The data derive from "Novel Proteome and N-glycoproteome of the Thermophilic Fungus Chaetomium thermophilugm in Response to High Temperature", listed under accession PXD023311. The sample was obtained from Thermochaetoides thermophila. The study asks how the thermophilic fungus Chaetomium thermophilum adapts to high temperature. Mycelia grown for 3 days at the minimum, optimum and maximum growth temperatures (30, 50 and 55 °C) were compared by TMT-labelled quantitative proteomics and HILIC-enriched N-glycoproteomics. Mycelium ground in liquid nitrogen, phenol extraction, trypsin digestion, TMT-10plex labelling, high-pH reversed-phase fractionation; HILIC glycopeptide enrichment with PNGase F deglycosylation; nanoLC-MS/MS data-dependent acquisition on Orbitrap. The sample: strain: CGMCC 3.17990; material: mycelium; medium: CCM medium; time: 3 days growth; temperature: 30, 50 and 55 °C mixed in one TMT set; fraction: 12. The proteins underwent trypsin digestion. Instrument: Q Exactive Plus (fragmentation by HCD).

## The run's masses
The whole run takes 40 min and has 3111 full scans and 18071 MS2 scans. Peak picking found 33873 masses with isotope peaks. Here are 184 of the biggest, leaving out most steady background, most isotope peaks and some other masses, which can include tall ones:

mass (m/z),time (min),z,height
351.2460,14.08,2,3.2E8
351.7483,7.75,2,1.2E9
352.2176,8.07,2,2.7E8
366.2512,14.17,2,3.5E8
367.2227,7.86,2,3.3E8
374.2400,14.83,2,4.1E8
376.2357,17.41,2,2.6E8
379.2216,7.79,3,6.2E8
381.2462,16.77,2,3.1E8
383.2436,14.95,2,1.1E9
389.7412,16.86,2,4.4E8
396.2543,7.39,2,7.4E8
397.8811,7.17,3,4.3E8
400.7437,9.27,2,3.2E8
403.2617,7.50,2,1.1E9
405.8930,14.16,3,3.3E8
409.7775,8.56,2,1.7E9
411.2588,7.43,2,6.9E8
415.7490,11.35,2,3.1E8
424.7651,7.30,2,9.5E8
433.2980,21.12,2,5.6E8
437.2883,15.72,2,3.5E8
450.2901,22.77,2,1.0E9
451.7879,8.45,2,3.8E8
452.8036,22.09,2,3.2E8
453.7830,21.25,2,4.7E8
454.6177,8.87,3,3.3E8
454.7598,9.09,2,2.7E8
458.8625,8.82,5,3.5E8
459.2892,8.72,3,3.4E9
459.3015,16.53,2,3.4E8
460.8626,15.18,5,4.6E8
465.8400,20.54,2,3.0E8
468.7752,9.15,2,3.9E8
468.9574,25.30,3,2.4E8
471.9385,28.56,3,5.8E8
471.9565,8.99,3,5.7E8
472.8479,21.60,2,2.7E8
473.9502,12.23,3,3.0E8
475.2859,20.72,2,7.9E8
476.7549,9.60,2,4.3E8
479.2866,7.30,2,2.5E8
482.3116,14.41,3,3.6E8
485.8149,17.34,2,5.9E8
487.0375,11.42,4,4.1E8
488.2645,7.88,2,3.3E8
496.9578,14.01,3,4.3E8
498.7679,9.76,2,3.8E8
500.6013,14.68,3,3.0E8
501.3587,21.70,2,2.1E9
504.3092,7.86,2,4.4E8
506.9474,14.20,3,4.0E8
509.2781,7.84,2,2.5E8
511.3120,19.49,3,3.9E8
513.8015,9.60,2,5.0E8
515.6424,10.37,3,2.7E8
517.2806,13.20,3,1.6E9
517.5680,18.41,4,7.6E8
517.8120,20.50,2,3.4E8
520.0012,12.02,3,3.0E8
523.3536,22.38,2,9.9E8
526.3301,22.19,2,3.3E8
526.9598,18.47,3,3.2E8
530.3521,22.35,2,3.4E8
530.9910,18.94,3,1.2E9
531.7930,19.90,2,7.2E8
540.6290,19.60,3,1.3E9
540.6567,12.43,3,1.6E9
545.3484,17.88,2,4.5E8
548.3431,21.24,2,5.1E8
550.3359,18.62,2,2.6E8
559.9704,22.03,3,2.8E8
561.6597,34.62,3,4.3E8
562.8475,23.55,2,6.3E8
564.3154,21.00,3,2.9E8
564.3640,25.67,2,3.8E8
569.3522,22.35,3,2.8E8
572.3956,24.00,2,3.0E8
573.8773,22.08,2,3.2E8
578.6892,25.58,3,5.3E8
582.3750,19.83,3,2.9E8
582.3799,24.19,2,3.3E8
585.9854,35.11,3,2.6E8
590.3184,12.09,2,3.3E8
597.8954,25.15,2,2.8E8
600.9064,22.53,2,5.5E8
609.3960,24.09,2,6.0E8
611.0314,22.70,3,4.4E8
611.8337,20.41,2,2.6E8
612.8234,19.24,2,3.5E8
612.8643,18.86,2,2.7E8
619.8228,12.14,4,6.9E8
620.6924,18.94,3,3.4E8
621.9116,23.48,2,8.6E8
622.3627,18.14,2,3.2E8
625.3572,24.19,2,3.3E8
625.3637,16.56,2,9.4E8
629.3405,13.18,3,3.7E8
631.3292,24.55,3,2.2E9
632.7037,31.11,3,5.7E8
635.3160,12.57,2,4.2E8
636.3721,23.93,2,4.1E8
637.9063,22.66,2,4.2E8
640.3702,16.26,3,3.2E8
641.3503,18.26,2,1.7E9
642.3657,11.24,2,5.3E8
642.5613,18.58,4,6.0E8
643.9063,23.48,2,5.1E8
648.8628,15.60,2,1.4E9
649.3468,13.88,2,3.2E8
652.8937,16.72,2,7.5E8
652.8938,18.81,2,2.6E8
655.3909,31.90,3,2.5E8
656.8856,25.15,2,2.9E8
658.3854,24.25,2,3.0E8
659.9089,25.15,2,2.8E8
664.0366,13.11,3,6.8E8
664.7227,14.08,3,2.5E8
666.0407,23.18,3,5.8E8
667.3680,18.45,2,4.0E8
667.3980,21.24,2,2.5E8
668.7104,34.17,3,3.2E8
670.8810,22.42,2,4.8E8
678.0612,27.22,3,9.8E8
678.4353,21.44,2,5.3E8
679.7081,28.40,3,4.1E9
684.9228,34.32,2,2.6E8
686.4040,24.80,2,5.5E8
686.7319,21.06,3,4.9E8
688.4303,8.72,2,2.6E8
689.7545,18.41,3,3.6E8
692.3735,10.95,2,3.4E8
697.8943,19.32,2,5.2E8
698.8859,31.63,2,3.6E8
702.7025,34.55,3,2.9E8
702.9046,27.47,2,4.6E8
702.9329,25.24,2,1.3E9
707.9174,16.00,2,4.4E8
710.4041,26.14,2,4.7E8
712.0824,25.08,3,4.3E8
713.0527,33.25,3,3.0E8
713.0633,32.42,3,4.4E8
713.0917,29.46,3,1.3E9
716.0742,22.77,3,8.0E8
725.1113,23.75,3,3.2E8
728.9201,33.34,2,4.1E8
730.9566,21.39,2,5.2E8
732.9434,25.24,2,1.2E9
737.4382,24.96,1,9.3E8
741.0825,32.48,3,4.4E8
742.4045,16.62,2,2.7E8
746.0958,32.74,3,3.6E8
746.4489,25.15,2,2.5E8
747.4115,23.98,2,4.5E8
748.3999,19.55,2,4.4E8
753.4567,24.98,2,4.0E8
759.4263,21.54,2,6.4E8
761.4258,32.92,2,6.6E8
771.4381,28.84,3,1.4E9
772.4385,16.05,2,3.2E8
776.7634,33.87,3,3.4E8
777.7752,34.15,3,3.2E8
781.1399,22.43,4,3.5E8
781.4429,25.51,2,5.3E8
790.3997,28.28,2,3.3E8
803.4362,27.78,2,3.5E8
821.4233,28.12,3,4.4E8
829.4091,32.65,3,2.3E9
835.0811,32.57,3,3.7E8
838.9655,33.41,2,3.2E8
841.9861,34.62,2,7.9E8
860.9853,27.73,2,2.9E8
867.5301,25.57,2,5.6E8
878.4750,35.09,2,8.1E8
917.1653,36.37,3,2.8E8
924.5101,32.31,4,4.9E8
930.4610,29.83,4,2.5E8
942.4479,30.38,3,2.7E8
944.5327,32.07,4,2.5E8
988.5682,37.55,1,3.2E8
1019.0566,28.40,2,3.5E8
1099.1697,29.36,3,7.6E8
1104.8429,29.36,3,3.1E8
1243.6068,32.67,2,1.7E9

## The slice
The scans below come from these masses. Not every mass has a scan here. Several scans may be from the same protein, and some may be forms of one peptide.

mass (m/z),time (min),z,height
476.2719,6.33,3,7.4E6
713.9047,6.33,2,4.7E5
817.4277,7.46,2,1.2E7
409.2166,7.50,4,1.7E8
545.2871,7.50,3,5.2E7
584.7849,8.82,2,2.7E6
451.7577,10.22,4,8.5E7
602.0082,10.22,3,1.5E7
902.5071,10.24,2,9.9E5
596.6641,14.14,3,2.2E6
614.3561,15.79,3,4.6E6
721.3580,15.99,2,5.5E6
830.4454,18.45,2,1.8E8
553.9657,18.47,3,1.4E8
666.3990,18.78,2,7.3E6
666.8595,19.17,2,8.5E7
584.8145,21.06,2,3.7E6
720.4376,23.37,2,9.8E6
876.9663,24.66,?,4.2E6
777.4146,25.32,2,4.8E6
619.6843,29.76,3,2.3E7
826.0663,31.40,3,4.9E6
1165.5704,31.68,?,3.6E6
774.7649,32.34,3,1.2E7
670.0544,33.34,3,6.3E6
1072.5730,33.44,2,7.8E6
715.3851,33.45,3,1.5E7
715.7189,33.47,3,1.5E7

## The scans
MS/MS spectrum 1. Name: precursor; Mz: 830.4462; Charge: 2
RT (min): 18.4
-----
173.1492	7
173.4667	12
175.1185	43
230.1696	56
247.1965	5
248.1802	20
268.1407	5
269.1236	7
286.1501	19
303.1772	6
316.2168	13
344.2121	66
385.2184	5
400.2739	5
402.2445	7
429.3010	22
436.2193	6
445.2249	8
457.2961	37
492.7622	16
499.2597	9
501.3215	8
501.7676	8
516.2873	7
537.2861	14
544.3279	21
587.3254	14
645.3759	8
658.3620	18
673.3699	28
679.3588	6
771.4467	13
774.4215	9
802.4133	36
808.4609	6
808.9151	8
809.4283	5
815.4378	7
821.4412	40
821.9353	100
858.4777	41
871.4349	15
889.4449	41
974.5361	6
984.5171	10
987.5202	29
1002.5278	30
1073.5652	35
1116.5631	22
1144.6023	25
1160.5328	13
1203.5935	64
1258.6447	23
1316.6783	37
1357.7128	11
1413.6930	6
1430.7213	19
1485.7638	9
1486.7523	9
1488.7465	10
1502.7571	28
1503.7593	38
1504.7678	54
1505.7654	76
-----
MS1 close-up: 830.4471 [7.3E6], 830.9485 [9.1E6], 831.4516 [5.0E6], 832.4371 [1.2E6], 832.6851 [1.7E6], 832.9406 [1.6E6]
Best match: [TMT6plex]-NLSEESLAANVQR (prob. 99%)
From: 60S ribosomal protein L13 (CTHT_0045000, G0S992, Chaetomium thermophilum)
Annotated peaks:
  175.1185 y1
  230.1696 intact tag
  286.1501 y2-NH3
  303.1772 y2
  316.2168 a1
  344.2121 b1
  385.2184 y3-NH3
  402.2445 y3
  429.3010 a2
  457.2961 b2
  499.2597 y4-NH3
  516.2873 y4
  544.3279 b3
  587.3254 y5
  645.3759 a4
  658.3620 y6
  673.3699 b4
  771.4467 y7
  774.4215 a5
  802.4133 b5
  821.4412 precursor-H2O^2
  821.9353 precursor-NH3^2
  858.4777 y8
  871.4349 b6-H2O
  889.4449 b6
  974.5361 a7
  984.5171 b7-H2O
  987.5202 y9
  1002.5278 b7
  1073.5652 b8
  1116.5631 y10
  1144.6023 b9
  1203.5935 y11
  1258.6447 b10
  1316.6783 y12
  1357.7128 b11
  1485.7638 b12

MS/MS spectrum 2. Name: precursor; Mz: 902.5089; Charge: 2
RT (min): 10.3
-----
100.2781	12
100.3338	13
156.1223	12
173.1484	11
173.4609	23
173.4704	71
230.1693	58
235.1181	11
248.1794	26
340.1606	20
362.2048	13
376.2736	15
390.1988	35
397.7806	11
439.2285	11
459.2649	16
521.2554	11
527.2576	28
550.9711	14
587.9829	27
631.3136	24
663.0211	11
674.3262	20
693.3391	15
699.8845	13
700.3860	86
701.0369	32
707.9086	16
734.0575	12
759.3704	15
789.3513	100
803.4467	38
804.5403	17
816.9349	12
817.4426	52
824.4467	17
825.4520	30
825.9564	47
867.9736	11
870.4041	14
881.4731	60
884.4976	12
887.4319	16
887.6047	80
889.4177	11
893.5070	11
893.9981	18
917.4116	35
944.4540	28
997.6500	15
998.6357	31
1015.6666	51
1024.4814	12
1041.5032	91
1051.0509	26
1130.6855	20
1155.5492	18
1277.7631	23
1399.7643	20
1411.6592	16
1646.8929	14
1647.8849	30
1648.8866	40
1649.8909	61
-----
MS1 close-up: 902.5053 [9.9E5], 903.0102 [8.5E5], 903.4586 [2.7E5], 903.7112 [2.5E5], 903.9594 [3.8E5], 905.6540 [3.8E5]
Best match: [TMT6plex]-C[Carbamidomethyl]HFDQPGK[TMT6plex]K[TMT6plex] (prob. 99%)
From: 60S ribosomal protein L13 (CTHT_0045000, G0S992, Chaetomium thermophilum)
Annotated peaks:
  230.1693 intact tag
  362.2048 a1
  376.2736 y1
  390.1988 b1
  527.2576 b2
  674.3262 b3
  707.9086 y8^2
  789.3513 b4
  887.6047 y4
  889.4177 a5
  893.5070 precursor-H2O^2
  893.9981 precursor-NH3^2
  917.4116 b5
  998.6357 y5-NH3
  1015.6666 y5
  1130.6855 y6
  1277.7631 y7

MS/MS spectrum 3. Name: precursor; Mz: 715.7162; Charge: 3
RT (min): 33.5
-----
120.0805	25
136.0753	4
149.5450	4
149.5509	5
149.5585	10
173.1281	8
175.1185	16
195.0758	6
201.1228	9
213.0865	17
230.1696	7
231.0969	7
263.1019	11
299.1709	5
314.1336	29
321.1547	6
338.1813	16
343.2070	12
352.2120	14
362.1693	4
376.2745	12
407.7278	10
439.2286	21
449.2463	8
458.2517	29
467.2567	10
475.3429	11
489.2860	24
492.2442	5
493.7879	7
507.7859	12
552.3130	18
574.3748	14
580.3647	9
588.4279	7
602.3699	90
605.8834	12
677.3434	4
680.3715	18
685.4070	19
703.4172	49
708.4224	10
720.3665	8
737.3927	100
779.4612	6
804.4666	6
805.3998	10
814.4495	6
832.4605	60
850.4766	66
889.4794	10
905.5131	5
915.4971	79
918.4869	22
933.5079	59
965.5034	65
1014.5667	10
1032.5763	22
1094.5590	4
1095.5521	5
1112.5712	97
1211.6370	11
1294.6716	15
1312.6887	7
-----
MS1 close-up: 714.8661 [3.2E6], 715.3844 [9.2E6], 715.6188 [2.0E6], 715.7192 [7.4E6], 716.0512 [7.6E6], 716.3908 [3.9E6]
Best match: [TMT6plex]-TTGITETVFDLGQLTYR via the M+1 peak (prob. 99%)
From: Guanine nucleotide-binding protein alpha-like protein (CTHT_0062580, G0SE63, Chaetomium thermophilum)
Annotated peaks:
  120.0805 Imm-F
  136.0753 Imm-Y
  173.1281 int. TV-CO
  175.1185 y1
  201.1228 int. TV
  213.0865 int. TE-H2O
  230.1696 intact tag
  231.0969 int. TE
  263.1019 int. FD
  299.1709 int. LGQ
  321.1547 y2-NH3
  338.1813 y2
  362.1693 int. VFD
  439.2286 y3
  489.2860 b3
  552.3130 y4
  574.3748 a4
  602.3699 b4
  680.3715 y5
  685.4070 b5-H2O
  703.4172 b5
  720.3665 y6-NH3
  737.3927 y6
  804.4666 a6
  814.4495 b6-H2O
  832.4605 b6
  850.4766 y7
  905.5131 a7
  915.4971 b7-H2O
  933.5079 b7
  965.5034 y8
  1014.5667 b8-H2O
  1032.5763 b8
  1094.5590 y9-H2O
  1095.5521 y9-NH3
  1112.5712 y9
  1211.6370 y10
  1294.6716 b10
  1312.6887 y11

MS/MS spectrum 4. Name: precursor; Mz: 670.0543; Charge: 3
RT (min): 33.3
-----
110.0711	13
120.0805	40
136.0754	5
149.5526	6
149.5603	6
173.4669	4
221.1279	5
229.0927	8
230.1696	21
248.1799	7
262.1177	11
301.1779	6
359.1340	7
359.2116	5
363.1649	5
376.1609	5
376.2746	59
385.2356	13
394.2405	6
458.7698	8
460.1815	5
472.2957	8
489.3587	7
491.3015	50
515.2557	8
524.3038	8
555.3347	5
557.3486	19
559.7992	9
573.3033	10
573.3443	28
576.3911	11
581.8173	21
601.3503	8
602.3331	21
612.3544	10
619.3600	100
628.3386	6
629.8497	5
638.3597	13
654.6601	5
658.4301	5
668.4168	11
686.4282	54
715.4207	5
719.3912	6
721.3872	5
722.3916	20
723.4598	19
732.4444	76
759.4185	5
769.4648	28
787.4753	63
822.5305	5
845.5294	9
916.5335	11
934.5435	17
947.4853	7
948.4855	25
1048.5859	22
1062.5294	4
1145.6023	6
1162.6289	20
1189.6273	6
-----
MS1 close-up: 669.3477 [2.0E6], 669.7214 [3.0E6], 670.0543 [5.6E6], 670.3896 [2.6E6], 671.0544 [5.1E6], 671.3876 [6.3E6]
Best match: [TMT6plex]-ELTITFNNLLQDK[TMT6plex] via the M+1 peak (prob. 99%)
From: BRO domain-containing protein 1 (CTHT_0034070, G0S639, Chaetomium thermophilum)
Annotated peaks:
  120.0805 Imm-F
  229.0927 int. NN
  230.1696 intact tag
  262.1177 int. FN
  301.1779 y3-H2O^2
  359.2116 b1
  363.1649 int. TFN
  376.1609 int. FNN
  376.2746 y1
  472.2957 b2
  491.3015 y2
  555.3347 b3-H2O
  573.3443 b3
  601.3503 y3-H2O
  602.3331 y3-NH3
  619.3600 y3
  658.4301 a4
  668.4168 b4-H2O
  686.4282 b4
  715.4207 y4-NH3
  732.4444 y4
  769.4648 b5-H2O
  787.4753 b5
  845.5294 y5
  916.5335 b6-H2O
  934.5435 b6
  1048.5859 b7
  1145.6023 b8-NH3
  1162.6289 b8

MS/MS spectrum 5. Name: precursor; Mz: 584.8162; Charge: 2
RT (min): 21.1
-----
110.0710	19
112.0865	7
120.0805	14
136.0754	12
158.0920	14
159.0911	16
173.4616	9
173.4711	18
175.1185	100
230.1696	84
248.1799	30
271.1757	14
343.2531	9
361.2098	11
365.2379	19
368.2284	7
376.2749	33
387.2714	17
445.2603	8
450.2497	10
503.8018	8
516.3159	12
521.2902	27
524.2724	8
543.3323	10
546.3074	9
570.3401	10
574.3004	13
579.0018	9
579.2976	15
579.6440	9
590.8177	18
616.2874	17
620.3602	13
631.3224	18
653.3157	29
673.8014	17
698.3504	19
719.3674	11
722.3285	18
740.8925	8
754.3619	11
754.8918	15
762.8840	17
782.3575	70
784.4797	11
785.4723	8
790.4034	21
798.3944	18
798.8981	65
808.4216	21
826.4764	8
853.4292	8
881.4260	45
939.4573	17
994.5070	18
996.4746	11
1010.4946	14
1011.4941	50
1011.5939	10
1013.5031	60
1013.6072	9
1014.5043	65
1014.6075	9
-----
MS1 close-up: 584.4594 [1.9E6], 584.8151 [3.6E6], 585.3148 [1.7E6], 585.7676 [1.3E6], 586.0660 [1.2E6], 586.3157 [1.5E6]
Best match: [TMT6plex]-MYEEVLR (prob. 99%)
From: Exocyst complex component Sec8 (CTHT_0061930, G0SE01, Chaetomium thermophilum)
Annotated peaks:
  112.0865 Imm-R-NH3
  136.0754 Imm-Y
  158.0920 y1-NH3
  175.1185 y1
  230.1696 intact tag
  271.1757 y2-NH3
  361.2098 b1
  387.2714 y3
  516.3159 y4
  524.2724 b2
  653.3157 b3
  754.3619 a4
  782.3575 b4
  790.4034 y6-H2O
  808.4216 y6
  853.4292 a5
  881.4260 b5
  994.5070 b6

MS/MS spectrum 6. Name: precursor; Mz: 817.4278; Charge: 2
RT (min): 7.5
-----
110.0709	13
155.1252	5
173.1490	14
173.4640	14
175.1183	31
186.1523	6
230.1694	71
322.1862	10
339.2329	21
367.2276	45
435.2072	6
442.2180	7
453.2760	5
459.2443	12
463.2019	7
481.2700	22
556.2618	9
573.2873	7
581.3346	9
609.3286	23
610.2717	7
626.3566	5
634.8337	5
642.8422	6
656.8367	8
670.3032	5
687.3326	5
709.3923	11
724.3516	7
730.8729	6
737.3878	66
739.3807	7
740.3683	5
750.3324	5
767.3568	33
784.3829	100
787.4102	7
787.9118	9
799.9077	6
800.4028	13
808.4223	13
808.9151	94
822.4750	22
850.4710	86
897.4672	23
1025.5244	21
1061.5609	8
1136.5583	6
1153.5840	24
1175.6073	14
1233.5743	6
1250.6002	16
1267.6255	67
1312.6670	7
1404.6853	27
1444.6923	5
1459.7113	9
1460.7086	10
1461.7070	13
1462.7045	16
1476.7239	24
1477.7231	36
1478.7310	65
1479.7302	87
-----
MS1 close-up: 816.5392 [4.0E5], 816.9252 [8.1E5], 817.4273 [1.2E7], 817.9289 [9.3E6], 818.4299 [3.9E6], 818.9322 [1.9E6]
Best match: [TMT6plex]-HNQQIPNNHFR (prob. 99%)
From: 60S ribosomal protein L13 (CTHT_0045000, G0S992, Chaetomium thermophilum)
Annotated peaks:
  110.0709 Imm-H
  175.1183 y1
  230.1694 intact tag
  322.1862 y2
  339.2329 a1
  367.2276 b1
  442.2180 y3-NH3
  453.2760 a2
  459.2443 y3
  463.2019 int. PNNH
  481.2700 b2
  556.2618 y4-NH3
  573.2873 y4
  581.3346 a3
  609.3286 b3
  610.2717 int. PNNHF
  656.8367 b9^2
  670.3032 y5-NH3
  687.3326 y5
  709.3923 a4
  737.3878 b4
  767.3568 y6-NH3
  784.3829 y6
  808.4223 precursor-H2O^2
  808.9151 precursor-NH3^2
  822.4750 a5
  850.4710 b5
  897.4672 y7
  1025.5244 y8
  1061.5609 b7
  1136.5583 y9-NH3
  1153.5840 y9
  1175.6073 b8
  1250.6002 y10-NH3
  1267.6255 y10
  1312.6670 b9

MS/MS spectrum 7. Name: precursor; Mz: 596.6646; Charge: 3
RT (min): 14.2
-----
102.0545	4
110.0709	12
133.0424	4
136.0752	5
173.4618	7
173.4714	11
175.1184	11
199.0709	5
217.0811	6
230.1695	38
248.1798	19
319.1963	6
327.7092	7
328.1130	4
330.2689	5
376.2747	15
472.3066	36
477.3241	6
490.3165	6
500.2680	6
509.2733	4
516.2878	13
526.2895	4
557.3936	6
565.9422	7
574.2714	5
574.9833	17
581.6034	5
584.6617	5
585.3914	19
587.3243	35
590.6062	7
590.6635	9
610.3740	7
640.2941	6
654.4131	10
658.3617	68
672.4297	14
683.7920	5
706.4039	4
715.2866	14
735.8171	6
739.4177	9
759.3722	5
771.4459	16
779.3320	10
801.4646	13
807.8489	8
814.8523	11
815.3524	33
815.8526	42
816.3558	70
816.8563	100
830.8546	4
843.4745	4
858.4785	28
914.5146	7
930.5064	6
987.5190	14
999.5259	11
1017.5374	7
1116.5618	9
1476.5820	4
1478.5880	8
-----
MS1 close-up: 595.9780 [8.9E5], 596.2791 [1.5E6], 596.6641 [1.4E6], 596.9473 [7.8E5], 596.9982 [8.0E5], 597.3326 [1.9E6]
Compared with scan 1, the neutral mass is about 128.09 Da heavier. The peaks in common include scan 1's y1, y4, y5, y6, y7, y8, y9 and y10. Moved by the same mass: that scan's b1 to 472.3066 (b2 here), b2 to 585.3914 (b3 here), b4 to 801.4646 (b5 here), b5 to 930.5064 (b6 here), b6 to 1017.5374 (b7 here).
Best match: K[TMT6plex]NLSEESLAANVQR (prob. 99%)
From: 60S ribosomal protein L13 (CTHT_0045000, G0S992, Chaetomium thermophilum)
Annotated peaks:
  102.0545 Imm-E
  175.1184 y1
  230.1695 intact tag
  327.7092 b4-H2O^2
  330.2689 a1
  472.3066 b2
  500.2680 b7-H2O^2
  509.2733 b7^2
  516.2878 y4
  557.3936 a3
  585.3914 b3
  587.3243 y5
  590.6635 precursor-H2O^3
  654.4131 b4-H2O
  658.3617 y6
  771.4459 y7
  801.4646 b5
  858.4785 y8
  930.5064 b6
  987.5190 y9
  999.5259 b7-H2O
  1017.5374 b7
  1116.5618 y10

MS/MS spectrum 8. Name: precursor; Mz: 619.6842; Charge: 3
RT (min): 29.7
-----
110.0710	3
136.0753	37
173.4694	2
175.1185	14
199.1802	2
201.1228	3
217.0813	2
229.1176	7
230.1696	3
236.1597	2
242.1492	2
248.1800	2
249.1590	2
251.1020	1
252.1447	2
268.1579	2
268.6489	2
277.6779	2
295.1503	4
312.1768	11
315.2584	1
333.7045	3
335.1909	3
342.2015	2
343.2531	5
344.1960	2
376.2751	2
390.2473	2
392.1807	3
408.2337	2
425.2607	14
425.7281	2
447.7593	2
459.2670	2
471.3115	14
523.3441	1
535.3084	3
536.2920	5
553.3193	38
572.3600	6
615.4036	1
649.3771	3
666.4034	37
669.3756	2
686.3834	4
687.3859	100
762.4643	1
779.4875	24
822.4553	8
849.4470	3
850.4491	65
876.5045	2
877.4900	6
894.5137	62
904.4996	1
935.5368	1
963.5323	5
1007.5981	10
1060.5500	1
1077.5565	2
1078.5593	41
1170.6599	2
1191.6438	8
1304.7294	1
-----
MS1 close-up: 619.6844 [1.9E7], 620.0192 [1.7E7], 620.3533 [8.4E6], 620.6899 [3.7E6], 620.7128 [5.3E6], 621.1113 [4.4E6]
Best match: [TMT6plex]-LQTDYIDLLQIHR (prob. 99%)
From: Putative aryl-alcohol protein (CTHT_0046570, G0S9N9, Chaetomium thermophilum)
Annotated peaks:
  110.0710 Imm-H
  136.0753 Imm-Y
  175.1185 y1
  201.1228 int. ID-CO
  217.0813 int. TD
  229.1176 int. ID
  230.1696 intact tag
  242.1492 int. LQ
  268.6489 y4-NH3^2
  295.1503 y2-NH3
  312.1768 y2
  315.2584 a1
  333.7045 y5^2
  342.2015 int. IDL
  343.2531 b1
  390.2473 y6^2
  392.1807 int. DYI
  408.2337 y3-NH3
  425.2607 y3
  447.7593 y7^2
  471.3115 b2
  535.3084 y4-H2O
  536.2920 y4-NH3
  553.3193 y4
  572.3600 b3
  649.3771 y5-NH3
  666.4034 y5
  669.3756 b4-H2O
  687.3859 b4
  762.4643 y6-NH3
  779.4875 y6
  822.4553 a5
  850.4491 b5
  876.5045 y7-H2O
  877.4900 y7-NH3
  894.5137 y7
  935.5368 a6
  963.5323 b6
  1007.5981 y8
  1060.5500 b7-H2O
  1078.5593 b7
  1170.6599 y9
  1191.6438 b8
  1304.7294 b9

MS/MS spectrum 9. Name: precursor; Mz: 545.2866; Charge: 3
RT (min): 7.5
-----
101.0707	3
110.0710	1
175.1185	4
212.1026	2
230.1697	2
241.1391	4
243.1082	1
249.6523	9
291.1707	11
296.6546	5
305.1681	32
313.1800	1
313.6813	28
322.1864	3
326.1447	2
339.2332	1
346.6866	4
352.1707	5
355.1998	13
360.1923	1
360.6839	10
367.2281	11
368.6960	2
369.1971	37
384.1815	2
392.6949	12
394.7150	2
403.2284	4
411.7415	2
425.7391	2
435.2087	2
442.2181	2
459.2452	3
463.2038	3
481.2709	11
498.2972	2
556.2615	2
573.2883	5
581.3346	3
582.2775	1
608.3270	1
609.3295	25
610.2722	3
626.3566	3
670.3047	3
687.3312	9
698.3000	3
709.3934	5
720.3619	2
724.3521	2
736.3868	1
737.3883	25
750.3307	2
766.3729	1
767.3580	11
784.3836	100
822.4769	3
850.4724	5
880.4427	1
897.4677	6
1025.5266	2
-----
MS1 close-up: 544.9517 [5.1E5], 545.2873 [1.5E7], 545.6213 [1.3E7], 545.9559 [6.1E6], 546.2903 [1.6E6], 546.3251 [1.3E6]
The same neutral mass as scan 6, at another charge and at about the same time. The peaks in common include that scan's y1, y2, y3, y4, y5, y6, y7 and y8.
Best match: [TMT6plex]-HNQQIPNNHFR (prob. 99%)
From: 60S ribosomal protein L13 (CTHT_0045000, G0S992, Chaetomium thermophilum)
Annotated peaks:
  101.0707 Imm-Q
  110.0710 Imm-H
  175.1185 y1
  212.1026 int. PN
  230.1697 intact tag
  241.1391 b2^2
  243.1082 int. NQ
  296.6546 b3-NH3^2
  305.1681 b3^2
  322.1864 y2
  326.1447 int. PNN
  339.2332 a1
  360.1923 b4-H2O^2
  360.6839 b4-NH3^2
  367.2281 b1
  369.1971 b4^2
  384.1815 y6-NH3^2
  392.6949 y6^2
  425.7391 b5^2
  442.2181 y3-NH3
  459.2452 y3
  463.2038 int. PNNH
  481.2709 b2
  556.2615 y4-NH3
  573.2883 y4
  581.3346 a3
  609.3295 b3
  610.2722 int. PNNHF
  670.3047 y5-NH3
  687.3312 y5
  709.3934 a4
  720.3619 b4-NH3
  737.3883 b4
  767.3580 y6-NH3
  784.3836 y6
  822.4769 a5
  850.4724 b5
  880.4427 y7-NH3
  897.4677 y7
  1025.5266 y8

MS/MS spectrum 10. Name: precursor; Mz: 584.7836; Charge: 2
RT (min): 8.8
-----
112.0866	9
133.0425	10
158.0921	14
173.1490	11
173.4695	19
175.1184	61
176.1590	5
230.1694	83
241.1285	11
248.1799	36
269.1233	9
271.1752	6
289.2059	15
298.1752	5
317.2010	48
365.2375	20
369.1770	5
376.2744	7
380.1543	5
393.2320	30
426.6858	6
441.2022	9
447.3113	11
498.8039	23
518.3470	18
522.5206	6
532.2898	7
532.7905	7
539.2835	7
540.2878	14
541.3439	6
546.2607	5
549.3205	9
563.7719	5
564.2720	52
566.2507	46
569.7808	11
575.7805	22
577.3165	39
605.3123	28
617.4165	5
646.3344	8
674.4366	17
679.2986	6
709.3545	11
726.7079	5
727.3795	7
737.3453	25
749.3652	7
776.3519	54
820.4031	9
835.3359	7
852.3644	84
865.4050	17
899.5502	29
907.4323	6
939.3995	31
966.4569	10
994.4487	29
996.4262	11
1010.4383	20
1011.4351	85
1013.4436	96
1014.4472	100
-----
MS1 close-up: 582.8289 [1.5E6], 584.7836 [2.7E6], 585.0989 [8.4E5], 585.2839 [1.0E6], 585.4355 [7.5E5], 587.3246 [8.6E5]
Best match: [TMT6plex]-SPYC[Carbamidomethyl]QER (prob. 95%)
From: Exocyst complex component Sec8 (CTHT_0061930, G0SE01, Chaetomium thermophilum)
Annotated peaks:
  112.0866 Imm-R-NH3
  133.0425 Imm-C(cam)
  158.0921 y1-NH3
  175.1184 y1
  230.1694 intact tag
  289.2059 a1
  317.2010 b1
  426.6858 y6^2
  549.3205 a3
  575.7805 precursor-H2O^2
  577.3165 b3
  709.3545 a4
  737.3453 b4
  835.3359 y6-NH3
  852.3644 y6
  865.4050 b5
  966.4569 a6
  994.4487 b6

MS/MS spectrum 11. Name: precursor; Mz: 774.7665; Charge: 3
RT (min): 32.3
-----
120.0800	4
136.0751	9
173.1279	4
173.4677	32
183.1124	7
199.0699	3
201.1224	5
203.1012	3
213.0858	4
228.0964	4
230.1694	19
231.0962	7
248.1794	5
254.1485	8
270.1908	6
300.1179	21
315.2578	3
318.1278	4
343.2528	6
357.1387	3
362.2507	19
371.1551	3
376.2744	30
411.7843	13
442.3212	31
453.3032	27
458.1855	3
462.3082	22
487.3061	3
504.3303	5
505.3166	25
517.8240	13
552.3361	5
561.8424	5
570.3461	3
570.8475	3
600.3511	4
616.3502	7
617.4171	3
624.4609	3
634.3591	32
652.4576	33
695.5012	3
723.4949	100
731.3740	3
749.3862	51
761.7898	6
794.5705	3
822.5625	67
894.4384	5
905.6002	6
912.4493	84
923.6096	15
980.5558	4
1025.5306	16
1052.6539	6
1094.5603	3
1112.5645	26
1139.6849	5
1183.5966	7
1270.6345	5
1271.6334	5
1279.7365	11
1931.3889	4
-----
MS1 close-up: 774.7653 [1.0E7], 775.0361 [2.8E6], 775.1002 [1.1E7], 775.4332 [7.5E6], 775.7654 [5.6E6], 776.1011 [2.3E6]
Best match: [TMT6plex]-IVPLAVTESASLYDEEK[TMT6plex] (prob. 99%)
From: BRO domain-containing protein 1 (CTHT_0034070, G0S639, Chaetomium thermophilum)
Annotated peaks:
  136.0751 Imm-Y
  173.1279 int. VT-CO
  183.1124 int. VT-H2O
  201.1224 int. VT
  203.1012 int. TE-CO
  213.0858 int. TE-H2O
  230.1694 intact tag
  231.0962 int. TE
  300.1179 int. TES-H2O
  315.2578 a1
  318.1278 int. TES
  343.2528 b1
  376.2744 y1
  442.3212 b2
  487.3061 y2-H2O
  505.3166 y2
  616.3502 y3-H2O
  624.4609 a4
  634.3591 y3
  652.4576 b4
  695.5012 a5
  723.4949 b5
  731.3740 y4-H2O
  749.3862 y4
  794.5705 a6
  822.5625 b6
  894.4384 y5-H2O
  905.6002 b7-H2O
  912.4493 y5
  923.6096 b7
  1025.5306 y6
  1052.6539 b8
  1094.5603 y7-H2O
  1112.5645 y7
  1139.6849 b9
  1183.5966 y8
  1270.6345 y9
  1271.6334 y9 13C
  1279.7365 b11-H2O

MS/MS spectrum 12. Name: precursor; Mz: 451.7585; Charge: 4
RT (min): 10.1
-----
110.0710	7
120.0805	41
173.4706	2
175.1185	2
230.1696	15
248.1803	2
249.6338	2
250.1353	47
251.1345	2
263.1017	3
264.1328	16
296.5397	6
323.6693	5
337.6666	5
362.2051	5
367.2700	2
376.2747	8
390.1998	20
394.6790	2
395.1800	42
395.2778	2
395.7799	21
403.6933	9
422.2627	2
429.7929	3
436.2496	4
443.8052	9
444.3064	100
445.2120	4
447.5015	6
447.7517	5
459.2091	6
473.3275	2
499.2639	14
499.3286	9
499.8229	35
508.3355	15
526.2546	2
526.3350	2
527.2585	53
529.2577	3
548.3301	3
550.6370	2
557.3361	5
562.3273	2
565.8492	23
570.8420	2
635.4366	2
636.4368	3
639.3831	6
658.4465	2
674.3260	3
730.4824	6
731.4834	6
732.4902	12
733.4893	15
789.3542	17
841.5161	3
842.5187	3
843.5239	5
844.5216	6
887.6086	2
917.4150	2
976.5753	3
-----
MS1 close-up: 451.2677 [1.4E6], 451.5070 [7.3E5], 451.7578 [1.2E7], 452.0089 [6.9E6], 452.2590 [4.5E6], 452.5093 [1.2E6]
Same neutral mass as scan 2, in a different charge state and at about the same time. Shared peaks include that scan's b1, b2, b3, b4, b5, y1 and y4.
Best match: [TMT6plex]-C[Carbamidomethyl]HFDQPGK[TMT6plex]K[TMT6plex] (prob. 99%)
From: 60S ribosomal protein L13 (CTHT_0045000, G0S992, Chaetomium thermophilum)
Annotated peaks:
  110.0710 Imm-H
  120.0805 Imm-F
  230.1696 intact tag
  263.1017 int. FD
  264.1328 b2^2
  296.5397 y4^3
  337.6666 b3^2
  362.2051 a1
  367.2700 y2^2
  376.2747 y1
  390.1998 b1
  395.1800 b4^2
  395.7799 y3^2
  444.3064 y4^2
  447.5015 precursor-NH3^4
  447.7517 precursor-NH3^4 13C
  459.2091 b5^2
  499.2639 a2
  499.8229 y5-NH3^2
  508.3355 y5^2
  527.2585 b2
  557.3361 y6-NH3^2
  565.8492 y6^2
  639.3831 y7^2
  674.3260 b3
  789.3542 b4
  887.6086 y4
  917.4150 b5

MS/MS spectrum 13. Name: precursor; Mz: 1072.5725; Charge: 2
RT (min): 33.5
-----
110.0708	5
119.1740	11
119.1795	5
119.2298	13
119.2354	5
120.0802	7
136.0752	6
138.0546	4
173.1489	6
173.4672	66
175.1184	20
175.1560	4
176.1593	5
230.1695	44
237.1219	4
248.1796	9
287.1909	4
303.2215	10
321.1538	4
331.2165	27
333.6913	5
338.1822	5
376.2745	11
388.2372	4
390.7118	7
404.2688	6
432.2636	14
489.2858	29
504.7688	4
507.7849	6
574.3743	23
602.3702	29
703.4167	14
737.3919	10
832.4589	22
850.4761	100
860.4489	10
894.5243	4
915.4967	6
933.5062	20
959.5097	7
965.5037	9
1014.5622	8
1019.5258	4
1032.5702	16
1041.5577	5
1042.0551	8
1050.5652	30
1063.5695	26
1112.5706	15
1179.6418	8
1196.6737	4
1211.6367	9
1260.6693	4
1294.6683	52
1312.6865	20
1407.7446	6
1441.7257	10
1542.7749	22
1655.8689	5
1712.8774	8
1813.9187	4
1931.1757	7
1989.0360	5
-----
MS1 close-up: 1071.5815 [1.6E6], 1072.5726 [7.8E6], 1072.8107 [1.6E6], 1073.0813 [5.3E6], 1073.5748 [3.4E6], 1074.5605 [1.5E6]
Best match: [TMT6plex]-TTGITETVFDLGQLTYR (prob. 99%)
From: Guanine nucleotide-binding protein alpha-like protein (CTHT_0062580, G0SE63, Chaetomium thermophilum)
Annotated peaks:
  120.0802 Imm-F
  136.0752 Imm-Y
  175.1184 y1
  230.1695 intact tag
  303.2215 a1
  321.1538 y2-NH3
  331.2165 b1
  338.1822 y2
  404.2688 a2
  432.2636 b2
  489.2858 b3
  574.3743 a4
  602.3702 b4
  703.4167 b5
  737.3919 y6
  832.4589 b6
  850.4761 y7
  915.4967 b7-H2O
  933.5062 b7
  965.5037 y8
  1014.5622 b8-H2O
  1032.5702 b8
  1063.5695 precursor-H2O^2
  1112.5706 y9
  1179.6418 b9
  1211.6367 y10
  1294.6683 b10
  1312.6865 y11
  1407.7446 b11
  1441.7257 y12
  1542.7749 y13
  1655.8689 y14
  1712.8774 y15
  1813.9187 y16

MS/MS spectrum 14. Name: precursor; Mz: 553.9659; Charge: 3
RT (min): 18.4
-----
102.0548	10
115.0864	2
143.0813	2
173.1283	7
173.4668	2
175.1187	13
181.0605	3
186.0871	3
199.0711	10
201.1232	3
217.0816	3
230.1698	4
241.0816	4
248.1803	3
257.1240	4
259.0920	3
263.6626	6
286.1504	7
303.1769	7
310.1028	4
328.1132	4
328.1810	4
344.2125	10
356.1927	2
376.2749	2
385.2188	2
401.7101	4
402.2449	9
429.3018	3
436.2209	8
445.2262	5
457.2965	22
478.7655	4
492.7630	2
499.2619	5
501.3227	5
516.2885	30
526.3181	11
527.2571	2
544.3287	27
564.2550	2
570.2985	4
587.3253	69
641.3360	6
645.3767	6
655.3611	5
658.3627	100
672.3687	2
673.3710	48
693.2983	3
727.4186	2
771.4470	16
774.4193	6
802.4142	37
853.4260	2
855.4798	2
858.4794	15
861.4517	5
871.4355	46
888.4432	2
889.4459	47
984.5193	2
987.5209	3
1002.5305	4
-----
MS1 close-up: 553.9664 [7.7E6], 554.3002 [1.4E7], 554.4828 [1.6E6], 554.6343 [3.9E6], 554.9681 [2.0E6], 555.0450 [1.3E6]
The same neutral mass as scan 1, in a different charge state and at about the same time. Recurring here: scan 1's y2, y3, y4, y5, y6, y7, y8 and y9.
Best match: [TMT6plex]-NLSEESLAANVQR (prob. 99%)
From: 60S ribosomal protein L13 (CTHT_0045000, G0S992, Chaetomium thermophilum)
Annotated peaks:
  102.0548 Imm-E
  115.0864 int. AA-CO
  143.0813 int. AA
  173.1283 int. LS-CO
  175.1187 y1
  186.0871 int. AN
  199.0711 int. SE-H2O
  201.1232 int. LS
  217.0816 int. SE
  230.1698 intact tag
  241.0816 int. EE-H2O
  257.1240 int. AAN
  259.0920 int. EE
  286.1504 y2-NH3
  303.1769 y2
  344.2125 b1
  356.1927 int. AANV
  385.2188 y3-NH3
  402.2449 y3
  429.3018 a2
  457.2965 b2
  499.2619 y4-NH3
  516.2885 y4
  526.3181 b3-H2O
  544.3287 b3
  570.2985 y5-NH3
  587.3253 y5
  641.3360 y6-NH3
  645.3767 a4
  655.3611 b4-H2O
  658.3627 y6
  673.3710 b4
  771.4470 y7
  774.4193 a5
  802.4142 b5
  858.4794 y8
  861.4517 a6
  871.4355 b6-H2O
  889.4459 b6
  984.5193 b7-H2O
  987.5209 y9
  1002.5305 b7

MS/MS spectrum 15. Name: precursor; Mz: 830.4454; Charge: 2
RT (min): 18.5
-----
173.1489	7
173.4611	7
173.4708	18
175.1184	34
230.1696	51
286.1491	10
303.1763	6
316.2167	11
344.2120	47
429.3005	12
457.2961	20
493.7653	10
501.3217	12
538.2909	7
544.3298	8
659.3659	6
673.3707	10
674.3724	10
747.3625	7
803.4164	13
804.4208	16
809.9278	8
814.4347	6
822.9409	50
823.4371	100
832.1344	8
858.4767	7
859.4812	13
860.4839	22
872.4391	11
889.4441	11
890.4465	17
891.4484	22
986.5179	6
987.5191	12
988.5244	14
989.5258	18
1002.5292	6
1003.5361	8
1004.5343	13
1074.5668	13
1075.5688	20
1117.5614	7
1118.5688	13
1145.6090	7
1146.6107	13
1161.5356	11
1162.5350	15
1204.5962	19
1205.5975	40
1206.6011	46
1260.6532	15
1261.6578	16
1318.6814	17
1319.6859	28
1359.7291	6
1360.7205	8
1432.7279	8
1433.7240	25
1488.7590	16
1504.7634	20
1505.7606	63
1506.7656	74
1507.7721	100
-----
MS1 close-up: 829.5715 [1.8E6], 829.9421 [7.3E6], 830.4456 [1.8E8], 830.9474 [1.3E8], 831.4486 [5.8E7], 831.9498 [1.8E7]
The same neutral mass as scan 14, in a different charge state and at about the same time. Shared peaks include scan 14's b3, b4, b6, b7, y1, y2, y8 and y9.
Best match: [TMT6plex]-NLSEESLAANVQR (prob. 99%)
From: 60S ribosomal protein L13 (CTHT_0045000, G0S992, Chaetomium thermophilum)
Annotated peaks:
  175.1184 y1
  230.1696 intact tag
  286.1491 y2-NH3
  303.1763 y2
  316.2167 a1
  344.2120 b1
  429.3005 a2
  457.2961 b2
  544.3298 b3
  673.3707 b4
  858.4767 y8
  889.4441 b6
  987.5191 y9
  988.5244 y9 13C
  1002.5292 b7

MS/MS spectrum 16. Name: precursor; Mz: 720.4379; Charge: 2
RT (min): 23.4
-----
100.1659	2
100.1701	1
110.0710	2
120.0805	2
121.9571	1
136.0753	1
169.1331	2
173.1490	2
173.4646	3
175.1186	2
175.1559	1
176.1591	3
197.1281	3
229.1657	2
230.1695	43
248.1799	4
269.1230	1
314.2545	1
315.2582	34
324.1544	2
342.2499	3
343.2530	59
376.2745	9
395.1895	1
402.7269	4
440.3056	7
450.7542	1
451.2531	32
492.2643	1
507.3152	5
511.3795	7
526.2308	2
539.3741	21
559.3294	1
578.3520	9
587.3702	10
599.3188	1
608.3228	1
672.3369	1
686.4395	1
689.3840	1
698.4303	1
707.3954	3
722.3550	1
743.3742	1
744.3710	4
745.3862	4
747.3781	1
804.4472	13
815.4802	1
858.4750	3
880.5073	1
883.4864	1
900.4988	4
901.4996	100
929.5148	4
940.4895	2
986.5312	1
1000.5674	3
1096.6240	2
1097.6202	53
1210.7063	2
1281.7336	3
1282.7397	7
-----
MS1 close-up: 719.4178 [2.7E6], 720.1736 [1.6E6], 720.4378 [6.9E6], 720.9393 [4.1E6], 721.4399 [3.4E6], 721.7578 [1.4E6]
Best match: [TMT6plex]-IPVPPEAMK[TMT6plex] (prob. 99%)
From: Guanine nucleotide exchange factor synembryn-like protein (CTHT_0058870, G0SCZ0, Chaetomium thermophilum)
Annotated peaks:
  169.1331 int. PV-CO
  197.1281 int. PV
  230.1695 intact tag
  315.2582 a1
  324.1544 int. PPE
  343.2530 b1
  376.2745 y1
  395.1895 int. PPEA
  402.7269 y5^2
  440.3056 b2
  451.2531 y6^2
  507.3152 y2
  511.3795 a3
  526.2308 int. PPEAM
  539.3741 b3
  578.3520 y3
  689.3840 y4-H2O
  707.3954 y4
  804.4472 y5
  883.4864 y6-H2O
  901.4996 y6
  1000.5674 y7
  1097.6202 y8

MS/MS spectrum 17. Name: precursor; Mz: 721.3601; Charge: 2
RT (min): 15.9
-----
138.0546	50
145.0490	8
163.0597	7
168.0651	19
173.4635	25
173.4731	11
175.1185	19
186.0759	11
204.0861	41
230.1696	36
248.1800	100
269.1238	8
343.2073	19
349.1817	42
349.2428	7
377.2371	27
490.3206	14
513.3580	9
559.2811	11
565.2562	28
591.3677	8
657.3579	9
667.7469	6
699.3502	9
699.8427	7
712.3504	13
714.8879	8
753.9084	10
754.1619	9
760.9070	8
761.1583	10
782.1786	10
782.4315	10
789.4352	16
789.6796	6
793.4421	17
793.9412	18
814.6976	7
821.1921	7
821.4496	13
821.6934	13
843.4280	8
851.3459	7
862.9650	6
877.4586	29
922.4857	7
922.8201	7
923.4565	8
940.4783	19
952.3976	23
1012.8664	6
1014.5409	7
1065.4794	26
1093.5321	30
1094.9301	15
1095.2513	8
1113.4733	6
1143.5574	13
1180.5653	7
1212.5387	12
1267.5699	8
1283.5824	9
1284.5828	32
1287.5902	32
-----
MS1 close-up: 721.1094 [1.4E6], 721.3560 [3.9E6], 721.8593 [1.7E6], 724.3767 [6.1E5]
Best match: [TMT6plex]-FITGNDTDSSR (prob. 99%)
From: Exocyst complex component Sec8 (CTHT_0061930, G0SE01, Chaetomium thermophilum)
Annotated peaks:
  175.1185 y1
  230.1696 intact tag
  349.1817 y3
  349.2428 a1
  377.2371 b1
  490.3206 b2
  565.2562 y5
  591.3677 b3
  712.3504 precursor-H2O^2
  851.3459 y8
  877.4586 b6
  952.3976 y9
  1065.4794 y10
  1093.5321 b8
  1180.5653 b9

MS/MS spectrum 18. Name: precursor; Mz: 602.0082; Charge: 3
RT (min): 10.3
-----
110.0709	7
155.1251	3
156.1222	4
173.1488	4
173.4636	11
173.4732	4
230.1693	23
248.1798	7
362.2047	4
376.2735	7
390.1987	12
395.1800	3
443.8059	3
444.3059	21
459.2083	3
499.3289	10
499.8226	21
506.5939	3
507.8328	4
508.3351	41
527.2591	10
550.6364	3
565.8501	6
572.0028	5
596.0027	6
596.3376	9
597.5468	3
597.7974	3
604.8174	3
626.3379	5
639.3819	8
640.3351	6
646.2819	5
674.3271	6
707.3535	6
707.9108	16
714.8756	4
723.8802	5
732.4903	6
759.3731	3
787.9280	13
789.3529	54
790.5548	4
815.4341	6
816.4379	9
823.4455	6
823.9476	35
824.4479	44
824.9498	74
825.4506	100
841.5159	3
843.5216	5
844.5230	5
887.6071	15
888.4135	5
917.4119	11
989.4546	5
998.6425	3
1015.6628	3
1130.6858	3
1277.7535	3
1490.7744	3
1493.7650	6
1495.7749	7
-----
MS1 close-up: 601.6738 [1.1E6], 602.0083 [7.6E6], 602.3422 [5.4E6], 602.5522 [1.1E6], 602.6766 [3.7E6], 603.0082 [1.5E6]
The same neutral mass as scan 2, in a different charge state and at about the same time. Recurring here: scan 2's b4, b5, y1, y4, y5, y6, y7 and y8^2.
Best match: [TMT6plex]-C[Carbamidomethyl]HFDQPGK[TMT6plex]K[TMT6plex] (prob. 99%)
From: 60S ribosomal protein L13 (CTHT_0045000, G0S992, Chaetomium thermophilum)
Annotated peaks:
  110.0709 Imm-H
  230.1693 intact tag
  362.2047 a1
  376.2735 y1
  390.1987 b1
  395.1800 b4^2
  444.3059 y4^2
  459.2083 b5^2
  499.8226 y5-NH3^2
  508.3351 y5^2
  527.2591 b2
  565.8501 y6^2
  596.0027 precursor-H2O^3
  596.3376 precursor-NH3^3
  639.3819 y7^2
  674.3271 b3
  707.9108 y8^2
  714.8756 b8^2
  789.3529 b4
  790.5548 y3
  887.6071 y4
  917.4119 b5
  998.6425 y5-NH3
  1015.6628 y5
  1130.6858 y6
  1277.7535 y7

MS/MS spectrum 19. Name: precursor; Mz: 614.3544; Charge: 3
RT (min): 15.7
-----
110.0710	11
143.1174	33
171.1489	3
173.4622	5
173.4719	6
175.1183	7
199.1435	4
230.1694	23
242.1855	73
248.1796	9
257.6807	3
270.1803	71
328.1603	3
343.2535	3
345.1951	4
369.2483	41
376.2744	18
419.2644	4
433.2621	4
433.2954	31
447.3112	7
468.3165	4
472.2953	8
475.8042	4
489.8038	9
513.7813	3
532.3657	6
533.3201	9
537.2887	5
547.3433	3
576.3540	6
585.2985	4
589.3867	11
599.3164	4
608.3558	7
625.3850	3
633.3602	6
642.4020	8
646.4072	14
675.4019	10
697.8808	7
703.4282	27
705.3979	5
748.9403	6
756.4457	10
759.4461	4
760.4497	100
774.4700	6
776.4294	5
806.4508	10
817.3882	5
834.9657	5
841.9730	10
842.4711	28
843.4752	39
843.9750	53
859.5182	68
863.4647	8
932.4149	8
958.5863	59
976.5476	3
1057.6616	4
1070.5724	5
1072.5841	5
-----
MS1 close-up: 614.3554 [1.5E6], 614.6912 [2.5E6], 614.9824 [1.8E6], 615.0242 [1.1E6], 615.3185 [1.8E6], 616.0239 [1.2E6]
Best match: [TMT6plex]-DK[TMT6plex]YLSAEEAK[TMT6plex] (prob. 90%)
From: ATP-dependent Clp protease proteolytic subunit (CTHT_0068390, G0SH21, Chaetomium thermophilum)
Annotated peaks:
  230.1694 intact tag
  345.1951 b1
  376.2744 y1
  433.2621 b3^2
  447.3112 y2
  489.8038 b4^2
  533.3201 b5^2
  576.3540 y3
  608.3558 precursor-H2O^3
  633.3602 b7^2
  697.8808 b8^2
  705.3979 y4
  748.9403 y9^2
  776.4294 y5
  863.4647 y6
  976.5476 y7

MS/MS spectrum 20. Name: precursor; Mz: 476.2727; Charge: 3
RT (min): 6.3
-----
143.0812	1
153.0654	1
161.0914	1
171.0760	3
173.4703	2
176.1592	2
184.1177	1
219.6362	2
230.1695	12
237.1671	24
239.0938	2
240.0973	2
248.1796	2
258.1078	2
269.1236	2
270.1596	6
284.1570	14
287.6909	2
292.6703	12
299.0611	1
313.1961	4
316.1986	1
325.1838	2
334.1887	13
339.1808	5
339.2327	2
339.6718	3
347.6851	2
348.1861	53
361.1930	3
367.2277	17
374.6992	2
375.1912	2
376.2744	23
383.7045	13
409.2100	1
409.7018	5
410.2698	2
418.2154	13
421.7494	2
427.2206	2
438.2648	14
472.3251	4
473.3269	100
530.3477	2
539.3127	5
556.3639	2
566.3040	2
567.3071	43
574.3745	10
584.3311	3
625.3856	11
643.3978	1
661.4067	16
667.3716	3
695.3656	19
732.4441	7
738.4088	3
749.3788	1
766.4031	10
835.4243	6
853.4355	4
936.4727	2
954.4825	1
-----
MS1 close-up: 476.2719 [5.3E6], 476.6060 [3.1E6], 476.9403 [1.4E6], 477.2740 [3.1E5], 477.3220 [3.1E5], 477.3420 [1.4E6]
Best match: [TMT6plex]-HAEQASTPK[TMT6plex] (prob. 99%)
From: Guanine nucleotide exchange factor synembryn-like protein (CTHT_0058870, G0SCZ0, Chaetomium thermophilum)
Annotated peaks:
  184.1177 b1^2
  219.6362 b2^2
  230.1695 intact tag
  237.1671 y2^2
  240.0973 int. EQ-H2O
  258.1078 int. EQ
  284.1570 b3^2
  287.6909 y3^2
  339.1808 b4-H2O^2
  339.2327 a1
  339.6718 b4-NH3^2
  348.1861 b4^2
  367.2277 b1
  374.6992 b5-H2O^2
  375.1912 b5-NH3^2
  376.2744 y1
  383.7045 b5^2
  410.2698 a2
  418.2154 b6-H2O^2
  421.7494 y6-H2O^2
  427.2206 b6^2
  438.2648 b2
  473.3269 y2
  539.3127 a3
  556.3639 y3-H2O
  567.3071 b3
  574.3745 y3
  643.3978 y4-H2O
  661.4067 y4
  667.3716 a4
  695.3656 b4
  732.4441 y5
  738.4088 a5
  749.3788 b5-NH3
  766.4031 b5
  835.4243 b6-H2O
  853.4355 b6
  936.4727 b7-H2O
  954.4825 b7

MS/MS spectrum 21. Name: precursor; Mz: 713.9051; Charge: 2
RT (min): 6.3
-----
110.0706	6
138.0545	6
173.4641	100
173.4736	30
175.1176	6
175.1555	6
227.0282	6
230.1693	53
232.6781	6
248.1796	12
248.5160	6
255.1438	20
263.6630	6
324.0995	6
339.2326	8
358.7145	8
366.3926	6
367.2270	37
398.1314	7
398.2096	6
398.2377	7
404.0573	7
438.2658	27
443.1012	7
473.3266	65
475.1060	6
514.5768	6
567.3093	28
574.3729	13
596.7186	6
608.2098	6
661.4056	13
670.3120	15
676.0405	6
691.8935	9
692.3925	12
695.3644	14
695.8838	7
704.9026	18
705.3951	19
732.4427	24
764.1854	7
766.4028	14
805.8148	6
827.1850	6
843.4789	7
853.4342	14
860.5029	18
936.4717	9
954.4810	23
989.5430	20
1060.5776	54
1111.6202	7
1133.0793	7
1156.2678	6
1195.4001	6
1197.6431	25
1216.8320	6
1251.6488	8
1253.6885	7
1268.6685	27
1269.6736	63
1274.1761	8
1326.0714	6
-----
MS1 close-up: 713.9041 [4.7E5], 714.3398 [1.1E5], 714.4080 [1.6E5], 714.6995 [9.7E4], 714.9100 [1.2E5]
Same neutral mass as scan 20, in a different charge state and at about the same time. Recurring here: scan 20's b4, b5, b6, b7, y2, y3, y4 and y5.
Best match: [TMT6plex]-HAEQASTPK[TMT6plex] (prob. 99%)
From: Guanine nucleotide exchange factor synembryn-like protein (CTHT_0058870, G0SCZ0, Chaetomium thermophilum)
Annotated peaks:
  110.0706 Imm-H
  230.1693 intact tag
  339.2326 a1
  367.2270 b1
  438.2658 b2
  473.3266 y2
  567.3093 b3
  574.3729 y3
  661.4056 y4
  695.3644 b4
  704.9026 precursor-H2O^2
  705.3951 precursor-NH3^2
  732.4427 y5
  766.4028 b5
  843.4789 y6-NH3
  853.4342 b6
  860.5029 y6
  936.4717 b7-H2O
  954.4810 b7
  989.5430 y7
  1060.5776 y8

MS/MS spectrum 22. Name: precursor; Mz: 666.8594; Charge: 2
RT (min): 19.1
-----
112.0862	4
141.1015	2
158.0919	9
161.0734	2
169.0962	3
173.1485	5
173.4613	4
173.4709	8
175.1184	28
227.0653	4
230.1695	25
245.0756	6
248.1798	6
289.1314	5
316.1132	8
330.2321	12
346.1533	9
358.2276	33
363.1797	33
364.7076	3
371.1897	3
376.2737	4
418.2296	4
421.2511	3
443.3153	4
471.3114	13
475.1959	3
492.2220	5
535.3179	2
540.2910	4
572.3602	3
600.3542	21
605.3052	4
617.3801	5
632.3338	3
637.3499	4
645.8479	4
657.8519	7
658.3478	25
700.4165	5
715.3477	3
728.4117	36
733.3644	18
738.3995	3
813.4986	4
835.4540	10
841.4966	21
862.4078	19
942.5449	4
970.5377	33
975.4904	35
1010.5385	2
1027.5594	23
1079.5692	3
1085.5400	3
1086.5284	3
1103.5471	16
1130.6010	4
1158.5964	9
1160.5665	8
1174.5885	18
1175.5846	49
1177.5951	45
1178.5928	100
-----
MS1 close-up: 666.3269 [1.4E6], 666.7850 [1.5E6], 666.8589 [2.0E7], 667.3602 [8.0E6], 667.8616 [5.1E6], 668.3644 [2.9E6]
Best match: [TMT6plex]-QIEQLEGMR (prob. 99%)
From: Thiamine thiazole synthase (CTHT_0017160, G0S2G6, Chaetomium thermophilum)
Annotated peaks:
  112.0862 Imm-R-NH3
  158.0919 y1-NH3
  175.1184 y1
  230.1695 intact tag
  289.1314 y2-NH3
  330.2321 a1
  346.1533 y3-NH3
  358.2276 b1
  363.1797 y3
  371.1897 int. IEQ
  443.3153 a2
  471.3114 b2
  475.1959 y4-NH3
  492.2220 y4
  572.3602 a3
  600.3542 b3
  605.3052 y5
  657.8519 precursor-H2O^2
  658.3478 precursor-NH3^2
  700.4165 a4
  715.3477 y6-H2O
  728.4117 b4
  733.3644 y6
  813.4986 a5
  841.4966 b5
  862.4078 y7
  942.5449 a6
  970.5377 b6
  975.4904 y8
  1010.5385 b7-NH3
  1027.5594 b7
  1130.6010 a8
  1158.5964 b8

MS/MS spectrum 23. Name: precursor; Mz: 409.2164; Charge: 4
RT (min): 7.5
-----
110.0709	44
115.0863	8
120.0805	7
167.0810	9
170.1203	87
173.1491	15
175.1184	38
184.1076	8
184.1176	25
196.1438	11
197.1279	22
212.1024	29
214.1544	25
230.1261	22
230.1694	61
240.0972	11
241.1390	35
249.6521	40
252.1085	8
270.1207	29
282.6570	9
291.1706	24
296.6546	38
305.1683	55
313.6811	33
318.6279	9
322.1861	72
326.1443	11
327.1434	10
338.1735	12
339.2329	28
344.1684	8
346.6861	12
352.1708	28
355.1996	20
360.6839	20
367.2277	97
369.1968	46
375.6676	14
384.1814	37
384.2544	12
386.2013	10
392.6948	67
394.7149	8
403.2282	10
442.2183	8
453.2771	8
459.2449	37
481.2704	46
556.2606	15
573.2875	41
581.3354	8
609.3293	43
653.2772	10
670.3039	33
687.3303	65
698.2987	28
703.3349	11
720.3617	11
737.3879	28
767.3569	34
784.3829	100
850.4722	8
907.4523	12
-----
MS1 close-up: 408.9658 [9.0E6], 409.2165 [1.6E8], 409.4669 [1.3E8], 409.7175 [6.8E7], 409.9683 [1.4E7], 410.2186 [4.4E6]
Same neutral mass as scan 9, at another charge and at about the same time. Shared peaks include scan 9's b5, y1, y2, y3, y4, y5, y6 and y6^2.
Best match: [TMT6plex]-HNQQIPNNHFR (prob. 99%)
From: 60S ribosomal protein L13 (CTHT_0045000, G0S992, Chaetomium thermophilum)
Annotated peaks:
  110.0709 Imm-H
  120.0805 Imm-F
  175.1184 y1
  184.1076 int. PN-CO
  184.1176 b1^2
  212.1024 int. PN
  230.1261 y3^2
  230.1694 intact tag
  241.1390 b2^2
  252.1085 int. NH
  296.6546 b3-NH3^2
  305.1683 b3^2
  322.1861 y2
  326.1443 int. PNN
  339.2329 a1
  344.1684 y5^2
  360.6839 b4-NH3^2
  367.2277 b1
  369.1968 b4^2
  384.1814 y6-NH3^2
  392.6948 y6^2
  442.2183 y3-NH3
  453.2771 a2
  459.2449 y3
  481.2704 b2
  556.2606 y4-NH3
  573.2875 y4
  581.3354 a3
  609.3293 b3
  670.3039 y5-NH3
  687.3303 y5
  720.3617 b4-NH3
  737.3879 b4
  767.3569 y6-NH3
  784.3829 y6
  850.4722 b5

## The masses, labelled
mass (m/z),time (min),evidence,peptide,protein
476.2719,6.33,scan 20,[TMT6plex]-HAEQASTPK[TMT6plex],Guanine nucleotide exchange factor synembryn-like protein (G0SCZ0)
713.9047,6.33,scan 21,[TMT6plex]-HAEQASTPK[TMT6plex],Guanine nucleotide exchange factor synembryn-like protein (G0SCZ0)
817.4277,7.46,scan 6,[TMT6plex]-HNQQIPNNHFR,60S ribosomal protein L13 (G0S992)
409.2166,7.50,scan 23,[TMT6plex]-HNQQIPNNHFR,60S ribosomal protein L13 (G0S992)
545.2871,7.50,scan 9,[TMT6plex]-HNQQIPNNHFR,60S ribosomal protein L13 (G0S992)
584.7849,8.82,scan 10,[TMT6plex]-SPYC[Carbamidomethyl]QER,Exocyst complex component Sec8 (G0SE01)
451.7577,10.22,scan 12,[TMT6plex]-C[Carbamidomethyl]HFDQPGK[TMT6plex]K[TMT6plex],60S ribosomal protein L13 (G0S992)
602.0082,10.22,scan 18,[TMT6plex]-C[Carbamidomethyl]HFDQPGK[TMT6plex]K[TMT6plex],60S ribosomal protein L13 (G0S992)
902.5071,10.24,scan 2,[TMT6plex]-C[Carbamidomethyl]HFDQPGK[TMT6plex]K[TMT6plex],60S ribosomal protein L13 (G0S992)
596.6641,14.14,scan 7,K[TMT6plex]NLSEESLAANVQR,60S ribosomal protein L13 (G0S992)
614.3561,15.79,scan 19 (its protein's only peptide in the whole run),[TMT6plex]-DK[TMT6plex]YLSAEEAK[TMT6plex],ATP-dependent Clp protease proteolytic subunit (G0SH21) (rests on one peptide)
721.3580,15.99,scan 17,[TMT6plex]-FITGNDTDSSR,Exocyst complex component Sec8 (G0SE01)
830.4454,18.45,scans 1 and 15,[TMT6plex]-NLSEESLAANVQR,60S ribosomal protein L13 (G0S992)
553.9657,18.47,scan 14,[TMT6plex]-NLSEESLAANVQR,60S ribosomal protein L13 (G0S992)
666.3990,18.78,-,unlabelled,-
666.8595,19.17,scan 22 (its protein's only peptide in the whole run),[TMT6plex]-QIEQLEGMR,Thiamine thiazole synthase (G0S2G6) (rests on one peptide)
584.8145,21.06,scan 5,[TMT6plex]-MYEEVLR,Exocyst complex component Sec8 (G0SE01)
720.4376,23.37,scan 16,[TMT6plex]-IPVPPEAMK[TMT6plex],Guanine nucleotide exchange factor synembryn-like protein (G0SCZ0)
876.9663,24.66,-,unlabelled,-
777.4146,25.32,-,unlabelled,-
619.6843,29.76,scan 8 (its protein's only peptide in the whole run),[TMT6plex]-LQTDYIDLLQIHR,Putative aryl-alcohol protein (G0S9N9) (rests on one peptide)
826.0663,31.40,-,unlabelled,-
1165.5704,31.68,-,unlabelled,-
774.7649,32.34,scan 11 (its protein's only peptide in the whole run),[TMT6plex]-IVPLAVTESASLYDEEK[TMT6plex],BRO domain-containing protein 1 (G0S639) (rests on one peptide)
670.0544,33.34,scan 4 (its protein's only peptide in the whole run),[TMT6plex]-ELTITFNNLLQDK[TMT6plex] via the M+1 peak,BRO domain-containing protein 1 (G0S639) (rests on one peptide)
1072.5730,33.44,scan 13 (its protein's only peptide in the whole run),[TMT6plex]-TTGITETVFDLGQLTYR,Guanine nucleotide-binding protein alpha-like protein (G0SE63) (rests on one peptide)
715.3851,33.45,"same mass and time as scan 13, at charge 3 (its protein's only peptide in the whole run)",[TMT6plex]-TTGITETVFDLGQLTYR,Guanine nucleotide-binding protein alpha-like protein (G0SE63) (rests on one peptide)
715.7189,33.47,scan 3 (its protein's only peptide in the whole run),[TMT6plex]-TTGITETVFDLGQLTYR via the M+1 peak,Guanine nucleotide-binding protein alpha-like protein (G0SE63) (rests on one peptide)

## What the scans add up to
- Scans 1, 2, 6, 7, 9, 12, 14, 15, 18 and 23: 4 peptides of 60S ribosomal protein L13 (CTHT_0045000, G0S992, Chaetomium thermophilum). These scans cover residues 5-15, 24-32 and 102-115 of its 213 residues.
- Scans 4 and 11: 2 peptides of BRO domain-containing protein 1 (CTHT_0034070, G0S639, Chaetomium thermophilum). These scans cover residues 375-391 and 658-670 of its 963 residues.
- Scans 5, 10 and 17: 3 peptides of Exocyst complex component Sec8 (CTHT_0061930, G0SE01, Chaetomium thermophilum). These scans cover residues 200-206, 285-291 and 821-831 of its 1126 residues.
- Scans 16, 20 and 21: 2 peptides of Guanine nucleotide exchange factor synembryn-like protein (CTHT_0058870, G0SCZ0, Chaetomium thermophilum). These scans cover residues 130-138 and 371-379 of its 463 residues.